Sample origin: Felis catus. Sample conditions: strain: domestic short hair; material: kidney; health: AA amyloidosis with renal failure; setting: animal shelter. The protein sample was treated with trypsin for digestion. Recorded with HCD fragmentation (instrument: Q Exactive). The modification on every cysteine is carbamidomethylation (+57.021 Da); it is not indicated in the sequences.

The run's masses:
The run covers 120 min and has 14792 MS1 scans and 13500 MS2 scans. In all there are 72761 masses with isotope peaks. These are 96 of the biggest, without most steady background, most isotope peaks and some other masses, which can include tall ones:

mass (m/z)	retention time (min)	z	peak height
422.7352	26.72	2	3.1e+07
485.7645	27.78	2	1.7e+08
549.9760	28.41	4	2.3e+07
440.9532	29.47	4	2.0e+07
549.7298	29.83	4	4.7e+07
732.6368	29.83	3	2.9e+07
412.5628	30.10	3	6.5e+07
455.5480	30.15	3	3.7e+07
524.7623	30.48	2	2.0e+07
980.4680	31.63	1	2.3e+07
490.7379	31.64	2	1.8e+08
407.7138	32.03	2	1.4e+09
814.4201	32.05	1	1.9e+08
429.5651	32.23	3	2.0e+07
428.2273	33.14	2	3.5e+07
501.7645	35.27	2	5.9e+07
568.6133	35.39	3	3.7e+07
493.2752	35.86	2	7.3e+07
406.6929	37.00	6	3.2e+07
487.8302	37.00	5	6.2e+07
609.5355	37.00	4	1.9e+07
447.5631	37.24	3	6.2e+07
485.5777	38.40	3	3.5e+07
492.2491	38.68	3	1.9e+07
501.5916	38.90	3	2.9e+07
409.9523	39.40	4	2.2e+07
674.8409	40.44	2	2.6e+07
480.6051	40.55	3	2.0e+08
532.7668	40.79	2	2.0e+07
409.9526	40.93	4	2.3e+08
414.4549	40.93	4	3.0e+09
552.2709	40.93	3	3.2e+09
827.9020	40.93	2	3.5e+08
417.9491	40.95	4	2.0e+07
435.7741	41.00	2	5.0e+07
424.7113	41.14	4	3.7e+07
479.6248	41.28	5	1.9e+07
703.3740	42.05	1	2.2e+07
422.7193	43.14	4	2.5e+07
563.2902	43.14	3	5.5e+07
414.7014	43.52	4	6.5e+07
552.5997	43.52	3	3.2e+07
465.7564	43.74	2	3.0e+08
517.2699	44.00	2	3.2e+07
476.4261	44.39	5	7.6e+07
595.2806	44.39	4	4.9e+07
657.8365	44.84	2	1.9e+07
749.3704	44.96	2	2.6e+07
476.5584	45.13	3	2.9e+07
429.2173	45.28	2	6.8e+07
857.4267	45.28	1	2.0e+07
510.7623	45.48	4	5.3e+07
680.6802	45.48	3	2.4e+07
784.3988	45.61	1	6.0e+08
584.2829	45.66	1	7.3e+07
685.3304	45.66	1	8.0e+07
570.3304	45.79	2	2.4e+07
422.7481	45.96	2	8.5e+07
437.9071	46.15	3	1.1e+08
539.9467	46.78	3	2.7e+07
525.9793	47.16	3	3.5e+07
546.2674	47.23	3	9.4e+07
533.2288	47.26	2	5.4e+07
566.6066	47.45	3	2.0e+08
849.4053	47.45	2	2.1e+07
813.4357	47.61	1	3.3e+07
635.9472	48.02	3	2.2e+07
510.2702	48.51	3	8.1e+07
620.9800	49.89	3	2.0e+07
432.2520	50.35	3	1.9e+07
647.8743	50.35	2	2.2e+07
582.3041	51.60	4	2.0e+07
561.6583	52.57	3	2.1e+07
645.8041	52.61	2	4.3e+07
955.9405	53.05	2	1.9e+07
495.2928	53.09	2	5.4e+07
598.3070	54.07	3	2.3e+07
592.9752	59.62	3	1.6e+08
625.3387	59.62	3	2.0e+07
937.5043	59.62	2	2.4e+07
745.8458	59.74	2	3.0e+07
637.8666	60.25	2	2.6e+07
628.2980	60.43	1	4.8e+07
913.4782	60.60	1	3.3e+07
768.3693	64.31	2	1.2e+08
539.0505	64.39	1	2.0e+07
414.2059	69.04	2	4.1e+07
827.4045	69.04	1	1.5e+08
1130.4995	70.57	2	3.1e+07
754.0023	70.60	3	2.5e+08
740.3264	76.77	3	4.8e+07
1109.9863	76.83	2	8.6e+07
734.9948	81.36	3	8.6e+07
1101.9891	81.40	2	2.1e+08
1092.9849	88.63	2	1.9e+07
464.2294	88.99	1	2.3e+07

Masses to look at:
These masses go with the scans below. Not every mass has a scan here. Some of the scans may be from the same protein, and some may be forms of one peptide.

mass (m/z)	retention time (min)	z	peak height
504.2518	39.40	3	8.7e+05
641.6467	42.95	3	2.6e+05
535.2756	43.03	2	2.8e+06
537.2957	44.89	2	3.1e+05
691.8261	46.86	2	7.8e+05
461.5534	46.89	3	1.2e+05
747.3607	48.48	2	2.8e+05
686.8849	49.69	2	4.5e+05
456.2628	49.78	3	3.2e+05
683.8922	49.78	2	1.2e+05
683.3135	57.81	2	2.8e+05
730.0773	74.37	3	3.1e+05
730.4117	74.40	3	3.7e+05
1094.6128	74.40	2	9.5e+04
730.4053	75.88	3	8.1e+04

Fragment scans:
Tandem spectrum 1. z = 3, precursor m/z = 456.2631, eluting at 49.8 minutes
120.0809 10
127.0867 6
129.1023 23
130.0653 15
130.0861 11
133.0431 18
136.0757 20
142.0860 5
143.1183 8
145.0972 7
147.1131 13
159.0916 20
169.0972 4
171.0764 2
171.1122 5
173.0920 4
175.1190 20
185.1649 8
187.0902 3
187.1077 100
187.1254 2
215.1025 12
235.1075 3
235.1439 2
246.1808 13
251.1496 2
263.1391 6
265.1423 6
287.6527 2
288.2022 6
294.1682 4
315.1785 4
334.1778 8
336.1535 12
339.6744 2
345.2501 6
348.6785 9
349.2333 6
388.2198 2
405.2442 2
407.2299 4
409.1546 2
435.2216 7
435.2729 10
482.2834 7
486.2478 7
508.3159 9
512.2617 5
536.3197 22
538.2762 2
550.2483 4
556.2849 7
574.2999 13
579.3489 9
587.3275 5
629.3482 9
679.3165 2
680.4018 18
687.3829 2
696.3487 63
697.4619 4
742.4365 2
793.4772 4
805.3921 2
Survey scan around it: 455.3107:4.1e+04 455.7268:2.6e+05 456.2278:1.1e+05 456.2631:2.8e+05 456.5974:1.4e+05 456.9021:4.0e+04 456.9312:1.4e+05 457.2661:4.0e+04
Likeliest peptide: KASTWLTAYVVK (prob. 0.99)
Source protein: Uncharacterized protein (C3, A0ABI8ASK5)
Explained peaks: 129.1023: y1-H2O, 130.0861: y1-NH3, 136.0757: immonium Y, 147.1131: y1, 159.0916: immonium W, 246.1808: y2, 287.6527: b5++, 334.1778: int AYV, 336.1535: int TAY, 345.2501: y3, 388.2198: b4, 435.2216: int TAYV, 508.3159: y4, 556.2849: b5-H2O, 574.2999: b5, 579.3489: y5, 680.4018: y6, 687.3829: b6, 793.4772: y7

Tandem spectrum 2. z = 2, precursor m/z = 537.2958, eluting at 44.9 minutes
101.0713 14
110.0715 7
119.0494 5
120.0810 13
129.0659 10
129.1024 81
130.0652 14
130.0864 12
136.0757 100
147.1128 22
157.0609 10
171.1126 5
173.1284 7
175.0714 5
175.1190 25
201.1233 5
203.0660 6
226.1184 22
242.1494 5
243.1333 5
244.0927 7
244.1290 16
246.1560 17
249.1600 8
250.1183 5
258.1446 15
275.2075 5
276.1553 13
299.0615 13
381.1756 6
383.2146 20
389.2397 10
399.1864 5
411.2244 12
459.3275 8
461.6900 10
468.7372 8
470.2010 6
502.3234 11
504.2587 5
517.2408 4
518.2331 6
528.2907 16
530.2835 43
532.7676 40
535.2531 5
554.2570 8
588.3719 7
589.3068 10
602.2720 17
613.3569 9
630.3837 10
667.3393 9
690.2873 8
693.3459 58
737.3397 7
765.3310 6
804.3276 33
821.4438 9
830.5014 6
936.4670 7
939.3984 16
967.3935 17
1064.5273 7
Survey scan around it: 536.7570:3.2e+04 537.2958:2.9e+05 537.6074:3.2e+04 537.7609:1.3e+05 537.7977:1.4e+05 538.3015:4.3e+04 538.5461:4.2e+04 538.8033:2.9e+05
Likeliest peptide: QDSLQLIEK (prob. 0.99)
Source protein: Uncharacterized protein (C3, A0ABI8ASK5)
Explained peaks: 101.0713: a1, 129.1024: y1-H2O, 130.0864: y1-NH3, 147.1128: y1, 244.0927: b2, 258.1446: y2-H2O, 276.1553: y2, 389.2397: y3, 502.3234: y4, 528.2907: prec-H2O++, 554.2570: b5-H2O, 613.3569: y5-NH3, 630.3837: y5, 667.3393: b6-H2O, 830.5014: y7

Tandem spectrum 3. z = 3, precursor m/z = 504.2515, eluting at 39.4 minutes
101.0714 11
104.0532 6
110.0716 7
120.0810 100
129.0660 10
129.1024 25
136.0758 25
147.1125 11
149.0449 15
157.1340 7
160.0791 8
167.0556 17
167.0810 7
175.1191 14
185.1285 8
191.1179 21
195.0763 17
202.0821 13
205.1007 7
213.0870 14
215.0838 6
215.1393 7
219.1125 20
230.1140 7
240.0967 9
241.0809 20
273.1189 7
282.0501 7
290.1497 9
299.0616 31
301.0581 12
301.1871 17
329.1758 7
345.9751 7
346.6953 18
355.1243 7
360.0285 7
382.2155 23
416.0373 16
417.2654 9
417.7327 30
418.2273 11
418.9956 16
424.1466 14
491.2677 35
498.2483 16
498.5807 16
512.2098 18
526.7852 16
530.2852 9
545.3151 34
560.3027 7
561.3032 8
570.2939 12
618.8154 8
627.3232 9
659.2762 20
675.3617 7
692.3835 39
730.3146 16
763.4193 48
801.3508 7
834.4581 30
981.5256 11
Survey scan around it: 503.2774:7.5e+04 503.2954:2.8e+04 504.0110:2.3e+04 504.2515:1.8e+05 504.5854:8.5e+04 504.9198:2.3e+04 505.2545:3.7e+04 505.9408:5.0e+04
Likeliest peptide: QENSAFAAFQNRK (prob. 0.99)
Source protein: Uncharacterized protein (C3, A0ABI8ASK5)
Explained peaks: 101.0714: a1, 120.0810: immonium F, 129.1024: y1-H2O, 147.1125: y1, 191.1179: int AF-CO, 202.0821: int NS, 219.1125: int AF, 230.1140: a2, 240.0967: b2-H2O, 241.0809: b2-NH3, 273.1189: int NSA, 290.1497: int AFA, 346.6953: y5++, 355.1243: b3-NH3, 382.2155: y6++, 417.7327: y7++, 491.2677: y8++, 498.2483: prec-H2O+++, 498.5807: prec-NH3+++, 512.2098: b5-H2O, 526.7852: y9++, 545.3151: y4, 618.8154: y11-NH3++, 627.3232: y11++, 659.2762: b6-H2O, 675.3617: y5-NH3, 692.3835: y5, 730.3146: b7-H2O, 763.4193: y6, 801.3508: b8-H2O, 834.4581: y7, 981.5256: y8

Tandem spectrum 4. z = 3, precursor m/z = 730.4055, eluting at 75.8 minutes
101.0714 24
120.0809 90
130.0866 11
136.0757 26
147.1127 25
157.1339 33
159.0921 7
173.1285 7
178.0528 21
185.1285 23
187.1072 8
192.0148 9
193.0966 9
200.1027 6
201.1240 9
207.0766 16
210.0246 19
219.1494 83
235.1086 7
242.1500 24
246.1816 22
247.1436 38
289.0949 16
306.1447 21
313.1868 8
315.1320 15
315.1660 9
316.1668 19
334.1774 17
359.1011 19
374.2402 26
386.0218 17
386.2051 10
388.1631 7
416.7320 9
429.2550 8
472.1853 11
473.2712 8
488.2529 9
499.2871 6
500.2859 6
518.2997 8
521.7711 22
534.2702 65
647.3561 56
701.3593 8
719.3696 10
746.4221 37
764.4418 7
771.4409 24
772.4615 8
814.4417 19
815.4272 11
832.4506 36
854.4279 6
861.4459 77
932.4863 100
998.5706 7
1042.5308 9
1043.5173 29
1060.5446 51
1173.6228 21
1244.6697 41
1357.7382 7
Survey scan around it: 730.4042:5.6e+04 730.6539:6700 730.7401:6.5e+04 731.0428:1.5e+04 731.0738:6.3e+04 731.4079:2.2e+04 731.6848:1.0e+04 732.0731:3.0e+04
Likeliest peptide: VFSLAAN[Deamidated]LIAINSQVLCGAVK (prob. 0.45) or VFSLAANLIAIN[Deamidated]SQVLCGAVK (prob. 0.35) or VFSLAANLIAINSQ[Deamidated]VLCGAVK (prob. 0.05)
Source protein: Uncharacterized protein (C3, A0ABI8ASK5)
Explained peaks (top candidate): 101.0714: immonium Q, 120.0809: immonium F, 130.0866: y1-NH3, 147.1127: y1, 219.1494: a2, 246.1816: y2, 247.1436: b2, 289.0949: int CGA, 315.1660: int INS, 316.1668: b3-H2O, 334.1774: b3, 374.2402: y4, 386.2051: int AINS, 388.1631: int CGAV, 429.2550: b4-H2O, 500.2859: b5-H2O, 518.2997: b5, 534.2702: y5, 647.3561: y6, 746.4221: y7

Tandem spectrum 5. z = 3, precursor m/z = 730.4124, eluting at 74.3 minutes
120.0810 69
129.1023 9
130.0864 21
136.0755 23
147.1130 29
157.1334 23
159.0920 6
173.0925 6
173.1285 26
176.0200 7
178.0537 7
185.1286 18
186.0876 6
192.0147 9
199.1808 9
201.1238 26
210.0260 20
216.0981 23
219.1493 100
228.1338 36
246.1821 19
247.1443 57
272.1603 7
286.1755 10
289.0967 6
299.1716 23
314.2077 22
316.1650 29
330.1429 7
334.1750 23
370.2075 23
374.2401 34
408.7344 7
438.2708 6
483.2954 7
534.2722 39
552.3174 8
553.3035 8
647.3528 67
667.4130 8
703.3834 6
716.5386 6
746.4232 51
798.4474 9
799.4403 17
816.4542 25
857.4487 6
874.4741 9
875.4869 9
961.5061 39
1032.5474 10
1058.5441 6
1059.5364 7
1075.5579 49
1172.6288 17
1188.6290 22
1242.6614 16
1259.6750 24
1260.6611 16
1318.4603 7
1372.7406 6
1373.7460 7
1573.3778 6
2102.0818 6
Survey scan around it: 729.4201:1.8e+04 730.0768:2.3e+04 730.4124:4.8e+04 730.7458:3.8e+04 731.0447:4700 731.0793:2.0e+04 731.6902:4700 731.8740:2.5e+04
Likeliest peptide: VFSLAANLIAINSQVLCGAVK as its M+1 isotope (prob. 0.99)
Source protein: Uncharacterized protein (C3, A0ABI8ASK5)
Explained peaks: 120.0810: immonium F, 129.1023: y1-H2O, 130.0864: y1-NH3, 147.1130: y1, 157.1334: int LA-CO, 173.1285: int SL-CO, 185.1286: int LA, 186.0876: int AN, 201.1238: int SL, 216.0981: int SQ, 219.1493: a2, 228.1338: int NL, 246.1821: y2, 247.1443: b2, 272.1603: int SLA, 289.0967: int CGA, 299.1716: int ANL, 316.1650: b3-H2O, 330.1429: int NSQ, 334.1750: b3, 370.2075: int LAAN, 374.2401: y4, 534.2722: y5, 647.3528: y6, 703.3834: b7, 746.4232: y7, 798.4474: b8-H2O, 799.4403: b8-NH3, 816.4542: b8, 857.4487: y8-NH3, 874.4741: y8, 961.5061: y9, 1058.5441: y10-NH3, 1075.5579: y10, 1188.6290: y11, 1242.6614: y12-NH3, 1259.6750: y12, 1372.7406: y13, 1373.7460: y13 iso1

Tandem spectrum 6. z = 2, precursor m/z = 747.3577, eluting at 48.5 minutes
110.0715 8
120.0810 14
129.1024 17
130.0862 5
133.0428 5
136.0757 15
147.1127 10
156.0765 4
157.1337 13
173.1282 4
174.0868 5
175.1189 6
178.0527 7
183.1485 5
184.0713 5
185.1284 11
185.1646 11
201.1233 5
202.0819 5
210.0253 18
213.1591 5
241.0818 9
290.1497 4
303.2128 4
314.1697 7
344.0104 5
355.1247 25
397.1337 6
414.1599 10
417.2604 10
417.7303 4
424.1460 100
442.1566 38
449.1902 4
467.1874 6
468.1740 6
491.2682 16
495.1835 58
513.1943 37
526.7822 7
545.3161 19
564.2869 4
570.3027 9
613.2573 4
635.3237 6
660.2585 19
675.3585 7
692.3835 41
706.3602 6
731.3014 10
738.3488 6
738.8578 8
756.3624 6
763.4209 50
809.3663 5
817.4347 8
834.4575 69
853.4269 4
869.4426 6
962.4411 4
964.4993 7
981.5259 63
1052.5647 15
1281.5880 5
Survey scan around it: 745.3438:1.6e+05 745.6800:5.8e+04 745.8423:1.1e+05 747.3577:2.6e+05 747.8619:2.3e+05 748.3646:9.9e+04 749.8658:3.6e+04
Relative to scan 3, the neutral mass is about 17.03 Da lighter. The peaks in common include scan 3's y4, y5, y6, y7, y7++, y8, y8++ and y9++.
Likeliest peptide: [Gln->pyro-Glu]-QENSAFAAFQNRK (prob. 0.99)
Source protein: Uncharacterized protein (C3, A0ABI8ASK5)
Explained peaks: 120.0810: immonium F, 129.1024: y1-H2O, 130.0862: y1-NH3, 147.1127: y1, 174.0868: int NS-CO, 184.0713: int NS-H2O, 202.0819: int NS, 241.0818: b2, 290.1497: int AFA, 303.2128: y2, 355.1247: b3, 414.1599: a4, 417.2604: y3, 417.7303: y7++, 424.1460: b4-H2O, 442.1566: b4, 491.2682: y8++, 495.1835: b5-H2O, 513.1943: b5, 526.7822: y9++, 545.3161: y4, 570.3027: y10++, 660.2585: b6, 675.3585: y5-NH3, 692.3835: y5, 731.3014: b7, 738.3488: prec-H2O++, 763.4209: y6, 817.4347: y7-NH3, 834.4575: y7, 964.4993: y8-NH3, 981.5259: y8, 1052.5647: y9

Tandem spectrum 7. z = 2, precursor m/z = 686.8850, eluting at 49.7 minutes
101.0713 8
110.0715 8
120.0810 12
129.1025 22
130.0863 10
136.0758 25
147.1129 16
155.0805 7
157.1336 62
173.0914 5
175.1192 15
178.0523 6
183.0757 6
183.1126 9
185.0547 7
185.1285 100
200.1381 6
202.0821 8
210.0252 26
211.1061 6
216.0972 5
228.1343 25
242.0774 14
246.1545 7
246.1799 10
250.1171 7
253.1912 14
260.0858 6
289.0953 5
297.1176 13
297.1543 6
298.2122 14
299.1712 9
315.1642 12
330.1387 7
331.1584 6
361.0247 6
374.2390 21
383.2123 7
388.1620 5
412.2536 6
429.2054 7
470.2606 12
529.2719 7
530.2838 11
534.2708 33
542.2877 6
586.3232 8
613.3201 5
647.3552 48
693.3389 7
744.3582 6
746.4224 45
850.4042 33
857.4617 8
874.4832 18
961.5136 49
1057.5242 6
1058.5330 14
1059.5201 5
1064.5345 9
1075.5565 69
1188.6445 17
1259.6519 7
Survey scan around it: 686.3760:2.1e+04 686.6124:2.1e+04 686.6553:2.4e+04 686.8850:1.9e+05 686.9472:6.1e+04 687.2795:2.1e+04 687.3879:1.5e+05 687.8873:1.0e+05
Likeliest peptide: IAINSQVLCGAVK (prob. 0.99)
Source protein: Uncharacterized protein (C3, A0ABI8ASK5)
Explained peaks: 101.0713: immonium Q, 129.1025: y1-H2O, 130.0863: y1-NH3, 147.1129: y1, 157.1336: a2, 185.1285: b2, 200.1381: int IN-CO, 202.0821: int NS, 216.0972: int SQ, 228.1343: int IN, 246.1799: y2, 289.0953: int CGA, 297.1543: int INS-H2O, 298.2122: b3, 299.1712: int AIN, 315.1642: int INS, 330.1387: int NSQ, 374.2390: y4, 388.1620: int CGAV, 412.2536: b4, 529.2719: y10-H2O++, 534.2708: y5, 647.3552: y6, 746.4224: y7, 857.4617: y8-NH3, 874.4832: y8, 961.5136: y9, 1058.5330: y10-NH3, 1075.5565: y10, 1188.6445: y11

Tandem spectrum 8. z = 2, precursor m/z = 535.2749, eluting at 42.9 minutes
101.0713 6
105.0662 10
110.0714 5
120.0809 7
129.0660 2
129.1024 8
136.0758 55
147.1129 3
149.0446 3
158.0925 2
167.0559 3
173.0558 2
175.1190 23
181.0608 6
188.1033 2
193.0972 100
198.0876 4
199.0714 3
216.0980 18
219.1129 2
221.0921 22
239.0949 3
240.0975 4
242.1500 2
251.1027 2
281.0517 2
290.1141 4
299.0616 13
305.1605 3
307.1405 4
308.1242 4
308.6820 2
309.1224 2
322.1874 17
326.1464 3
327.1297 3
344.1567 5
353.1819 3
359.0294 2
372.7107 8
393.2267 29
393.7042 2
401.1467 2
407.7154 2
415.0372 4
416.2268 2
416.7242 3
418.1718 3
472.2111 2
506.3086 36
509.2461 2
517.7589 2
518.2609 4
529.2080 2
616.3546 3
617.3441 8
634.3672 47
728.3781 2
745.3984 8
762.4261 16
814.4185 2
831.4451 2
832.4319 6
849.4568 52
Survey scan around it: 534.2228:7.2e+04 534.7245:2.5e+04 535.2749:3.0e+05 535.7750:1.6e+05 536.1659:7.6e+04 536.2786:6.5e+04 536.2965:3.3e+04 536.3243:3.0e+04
Likeliest peptide: GYSQQLAFR (prob. 0.99)
Source protein: Uncharacterized protein (C3, A0ABI8ASK5)
Explained peaks: 101.0713: immonium Q, 120.0809: immonium F, 136.0758: immonium Y, 158.0925: y1-NH3, 175.1190: y1, 188.1033: int SQ-CO, 193.0972: a2, 198.0876: int SQ-H2O, 216.0980: int SQ, 219.1129: int AF, 221.0921: b2, 242.1500: int QL, 251.1027: int YS, 290.1141: b3-H2O, 305.1605: y2-NH3, 308.1242: b3, 322.1874: y2, 326.1464: int SQQ-H2O, 344.1567: int SQQ, 393.2267: y3, 416.2268: y7-H2O++, 418.1718: b4-H2O, 506.3086: y4, 617.3441: y5-NH3, 634.3672: y5, 745.3984: y6-NH3, 762.4261: y6, 831.4451: y7-H2O, 832.4319: y7-NH3, 849.4568: y7

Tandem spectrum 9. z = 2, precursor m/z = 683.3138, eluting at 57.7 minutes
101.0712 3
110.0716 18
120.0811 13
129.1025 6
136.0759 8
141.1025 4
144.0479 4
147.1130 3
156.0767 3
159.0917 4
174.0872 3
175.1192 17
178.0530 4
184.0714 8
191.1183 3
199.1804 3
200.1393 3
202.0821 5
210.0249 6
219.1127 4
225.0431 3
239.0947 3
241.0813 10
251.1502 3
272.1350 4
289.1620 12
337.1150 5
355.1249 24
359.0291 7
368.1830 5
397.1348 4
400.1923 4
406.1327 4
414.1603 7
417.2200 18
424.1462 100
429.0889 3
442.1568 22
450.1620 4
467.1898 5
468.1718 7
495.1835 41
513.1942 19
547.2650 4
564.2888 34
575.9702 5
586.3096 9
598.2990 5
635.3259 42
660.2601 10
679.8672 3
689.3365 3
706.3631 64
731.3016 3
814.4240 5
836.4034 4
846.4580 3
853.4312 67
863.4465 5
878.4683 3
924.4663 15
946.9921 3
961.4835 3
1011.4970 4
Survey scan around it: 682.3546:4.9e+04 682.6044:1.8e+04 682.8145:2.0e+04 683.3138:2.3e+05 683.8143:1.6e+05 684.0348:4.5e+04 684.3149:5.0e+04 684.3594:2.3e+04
Relative to scan 6, this peptide measures about 128.09 Da lighter. Recurring here: that scan's b2, b3, b4, b5, b6 and b7. Shifted by that mass: scan 6's y2 to 175.1192 (y1 here), y4 to 417.2200 (y3 here), y5 to 564.2888 (y4 here), y6 to 635.3259 (y5 here), y7 to 706.3631 (y6 here).
Likeliest peptide: [Gln->pyro-Glu]-QENSAFAAFQNR (prob. 0.99)
Source protein: Uncharacterized protein (C3, A0ABI8ASK5)
Explained peaks: 101.0712: immonium Q, 120.0811: immonium F, 174.0872: int NS-CO, 175.1192: y1, 184.0714: int NS-H2O, 191.1183: int AF-CO, 202.0821: int NS, 219.1127: int AF, 241.0813: b2, 272.1350: y2-NH3, 289.1620: y2, 337.1150: b3-H2O, 355.1249: b3, 400.1923: y3-NH3, 414.1603: a4, 417.2200: y3, 424.1462: b4-H2O, 442.1568: b4, 495.1835: b5-H2O, 513.1942: b5, 547.2650: y4-NH3, 564.2888: y4, 635.3259: y5, 660.2601: b6, 689.3365: y6-NH3, 706.3631: y6, 731.3016: b7, 836.4034: y7-NH3, 853.4312: y7, 924.4663: y8, 1011.4970: y9

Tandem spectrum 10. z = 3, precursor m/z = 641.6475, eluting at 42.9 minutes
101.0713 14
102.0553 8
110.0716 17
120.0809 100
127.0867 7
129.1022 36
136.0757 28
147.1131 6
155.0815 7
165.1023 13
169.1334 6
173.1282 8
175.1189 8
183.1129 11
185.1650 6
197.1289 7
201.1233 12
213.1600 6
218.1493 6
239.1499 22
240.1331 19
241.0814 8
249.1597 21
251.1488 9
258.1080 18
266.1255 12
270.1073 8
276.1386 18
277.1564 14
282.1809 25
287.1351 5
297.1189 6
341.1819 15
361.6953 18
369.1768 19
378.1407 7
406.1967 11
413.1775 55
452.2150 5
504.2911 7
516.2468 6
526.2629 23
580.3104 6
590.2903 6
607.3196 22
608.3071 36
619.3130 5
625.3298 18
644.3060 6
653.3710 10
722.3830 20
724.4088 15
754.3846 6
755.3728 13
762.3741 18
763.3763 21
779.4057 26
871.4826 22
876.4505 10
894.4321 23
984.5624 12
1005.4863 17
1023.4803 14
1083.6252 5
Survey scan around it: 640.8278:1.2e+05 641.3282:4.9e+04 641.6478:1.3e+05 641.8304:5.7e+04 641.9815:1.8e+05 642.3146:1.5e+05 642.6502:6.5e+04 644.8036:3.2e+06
Likeliest peptide: QKPDGVFQEDGPVIHQE (prob. 0.90)
Source protein: Uncharacterized protein (C3, A0ABI8ASK5)
Explained peaks: 101.0713: a1, 102.0553: immonium E, 110.0716: immonium H, 120.0809: b2-H2O++, 127.0867: int GP-CO, 155.0815: int GP, 169.1334: int PV-CO, 185.1650: int VI-CO, 197.1289: int PV, 213.1600: int VI, 239.1499: b2-H2O, 240.1331: b2-NH3, 251.1488: int IH, 258.1080: y2-H2O, 266.1255: int HQ, 270.1073: int PDG, 341.1819: int KPD, 361.6953: y6++, 369.1768: int PDGV, 413.1775: y3, 452.2150: b4-NH3, 516.2468: int PDGVF, 526.2629: b5, 607.3196: b6-H2O, 608.3071: b6-NH3, 625.3298: b6, 644.3060: int PDGVFQ, 722.3830: y6, 754.3846: b7-H2O, 755.3728: b7-NH3, 762.3741: y7-NH3, 779.4057: y7, 894.4321: y8, 1023.4803: y9

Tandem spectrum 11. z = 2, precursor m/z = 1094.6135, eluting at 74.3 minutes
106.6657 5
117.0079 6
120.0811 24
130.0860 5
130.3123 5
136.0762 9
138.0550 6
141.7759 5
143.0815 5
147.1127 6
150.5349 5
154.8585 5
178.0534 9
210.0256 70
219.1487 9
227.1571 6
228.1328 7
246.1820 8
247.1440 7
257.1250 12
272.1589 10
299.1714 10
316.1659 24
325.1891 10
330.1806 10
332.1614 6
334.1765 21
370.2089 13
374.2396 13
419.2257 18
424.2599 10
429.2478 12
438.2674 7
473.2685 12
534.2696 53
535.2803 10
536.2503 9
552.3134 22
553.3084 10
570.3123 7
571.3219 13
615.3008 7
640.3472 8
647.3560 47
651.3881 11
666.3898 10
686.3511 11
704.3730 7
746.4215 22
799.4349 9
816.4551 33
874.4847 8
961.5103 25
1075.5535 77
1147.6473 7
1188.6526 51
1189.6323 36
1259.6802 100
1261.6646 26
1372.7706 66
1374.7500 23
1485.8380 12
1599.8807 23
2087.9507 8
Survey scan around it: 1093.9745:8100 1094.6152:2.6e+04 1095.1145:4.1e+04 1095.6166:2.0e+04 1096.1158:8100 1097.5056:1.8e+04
Relative to scan 7, the neutral mass is about 815.46 Da heavier. Recurring here: that scan's y4, y5, y6, y7, y8, y9, y10 and y11.
Likeliest peptide: VFSLAANLIAINSQVLCGAVK (prob. 0.99)
Source protein: Uncharacterized protein (C3, A0ABI8ASK5)
Explained peaks: 120.0811: immonium F, 130.0860: y1-NH3, 143.0815: int AA, 147.1127: y1, 219.1487: a2, 228.1328: int NL, 246.1820: y2, 247.1440: b2, 257.1250: int AAN, 272.1589: int SLA, 299.1714: int ANL, 316.1659: b3-H2O, 334.1765: b3, 370.2089: int LAAN, 374.2396: y4, 419.2257: int FSLA, 429.2478: b4-H2O, 534.2696: y5, 571.3219: b6-H2O, 647.3560: y6, 686.3511: b7-NH3, 746.4215: y7, 799.4349: b8-NH3, 816.4551: b8, 874.4847: y8, 961.5103: y9, 1075.5535: y10, 1188.6526: y11, 1259.6802: y12, 1372.7706: y13, 1485.8380: y14, 1599.8807: y15

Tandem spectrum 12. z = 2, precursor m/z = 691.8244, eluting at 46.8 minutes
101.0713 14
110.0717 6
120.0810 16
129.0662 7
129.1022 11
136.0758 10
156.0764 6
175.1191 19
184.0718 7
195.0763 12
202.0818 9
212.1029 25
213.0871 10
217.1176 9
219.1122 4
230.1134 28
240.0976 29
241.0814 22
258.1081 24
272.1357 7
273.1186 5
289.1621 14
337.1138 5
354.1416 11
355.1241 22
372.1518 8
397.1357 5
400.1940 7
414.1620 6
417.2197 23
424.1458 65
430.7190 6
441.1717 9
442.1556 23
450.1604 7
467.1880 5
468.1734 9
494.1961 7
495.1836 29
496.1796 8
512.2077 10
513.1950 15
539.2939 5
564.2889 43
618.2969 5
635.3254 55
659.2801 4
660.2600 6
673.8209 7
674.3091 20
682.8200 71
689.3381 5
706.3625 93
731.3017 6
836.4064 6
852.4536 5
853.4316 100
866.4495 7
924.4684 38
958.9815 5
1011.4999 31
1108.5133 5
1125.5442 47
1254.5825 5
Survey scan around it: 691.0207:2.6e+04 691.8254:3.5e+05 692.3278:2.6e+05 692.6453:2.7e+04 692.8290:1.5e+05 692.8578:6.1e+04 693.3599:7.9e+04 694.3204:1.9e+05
Relative to scan 9, this peptide measures about 17.02 Da heavier. The peaks in common include that scan's y2, y3, y4, y5, y6, y7, y8 and y9. Moved by the same mass: scan 9's b2 to 258.1081, b3 to 372.1518.
Likeliest peptide: QENSAFAAFQNR (prob. 0.99)
Source protein: Uncharacterized protein (C3, A0ABI8ASK5)
Explained peaks: 101.0713: a1, 120.0810: immonium F, 175.1191: y1, 184.0718: int NS-H2O, 202.0818: int NS, 219.1122: int AF, 230.1134: a2, 240.0976: b2-H2O, 241.0814: b2-NH3, 258.1081: b2, 272.1357: y2-NH3, 273.1186: int NSA, 289.1621: y2, 354.1416: b3-H2O, 355.1241: b3-NH3, 372.1518: b3, 400.1940: y3-NH3, 417.2197: y3, 441.1717: b4-H2O, 442.1556: b4-NH3, 512.2077: b5-H2O, 513.1950: b5-NH3, 564.2889: y4, 618.2969: y5-NH3, 635.3254: y5, 659.2801: b6-H2O, 660.2600: b6-NH3, 682.8200: prec-H2O++, 689.3381: y6-NH3, 706.3625: y6, 731.3017: b7-NH3, 836.4064: y7-NH3, 853.4316: y7, 924.4684: y8, 1011.4999: y9, 1108.5133: y10-NH3, 1125.5442: y10, 1254.5825: y11

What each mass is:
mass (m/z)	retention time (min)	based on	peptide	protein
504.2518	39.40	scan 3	QENSAFAAFQNRK	Uncharacterized protein (A0ABI8ASK5)
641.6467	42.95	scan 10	QKPDGVFQEDGPVIHQE	Uncharacterized protein (A0ABI8ASK5)
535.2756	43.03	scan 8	GYSQQLAFR	Uncharacterized protein (A0ABI8ASK5)
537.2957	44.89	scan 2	QDSLQLIEK	Uncharacterized protein (A0ABI8ASK5)
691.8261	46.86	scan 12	QENSAFAAFQNR	Uncharacterized protein (A0ABI8ASK5)
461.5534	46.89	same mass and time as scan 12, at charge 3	QENSAFAAFQNR	Uncharacterized protein (A0ABI8ASK5)
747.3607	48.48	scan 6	[Gln->pyro-Glu]-QENSAFAAFQNRK	Uncharacterized protein (A0ABI8ASK5)
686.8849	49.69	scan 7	IAINSQVLCGAVK	Uncharacterized protein (A0ABI8ASK5)
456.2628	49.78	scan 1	KASTWLTAYVVK	Uncharacterized protein (A0ABI8ASK5)
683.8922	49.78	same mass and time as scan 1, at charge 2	KASTWLTAYVVK	Uncharacterized protein (A0ABI8ASK5)
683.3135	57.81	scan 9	[Gln->pyro-Glu]-QENSAFAAFQNR	Uncharacterized protein (A0ABI8ASK5)
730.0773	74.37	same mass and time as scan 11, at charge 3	VFSLAANLIAINSQVLCGAVK	Uncharacterized protein (A0ABI8ASK5)
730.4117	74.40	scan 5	VFSLAANLIAINSQVLCGAVK as its M+1 isotope	Uncharacterized protein (A0ABI8ASK5)
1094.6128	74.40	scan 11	VFSLAANLIAINSQVLCGAVK	Uncharacterized protein (A0ABI8ASK5)
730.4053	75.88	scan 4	VFSLAAN[Deamidated]LIAINSQVLCGAVK (uncertain)	Uncharacterized protein (A0ABI8ASK5)

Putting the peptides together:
- Scans 1, 2, 3, 4, 5, 6, 7, 8, 9, 10, 11 and 12: 8 peptides of Uncharacterized protein (C3, A0ABI8ASK5). These scans cover residues 1044-1106 and 1113-1129 of its 1608 residues.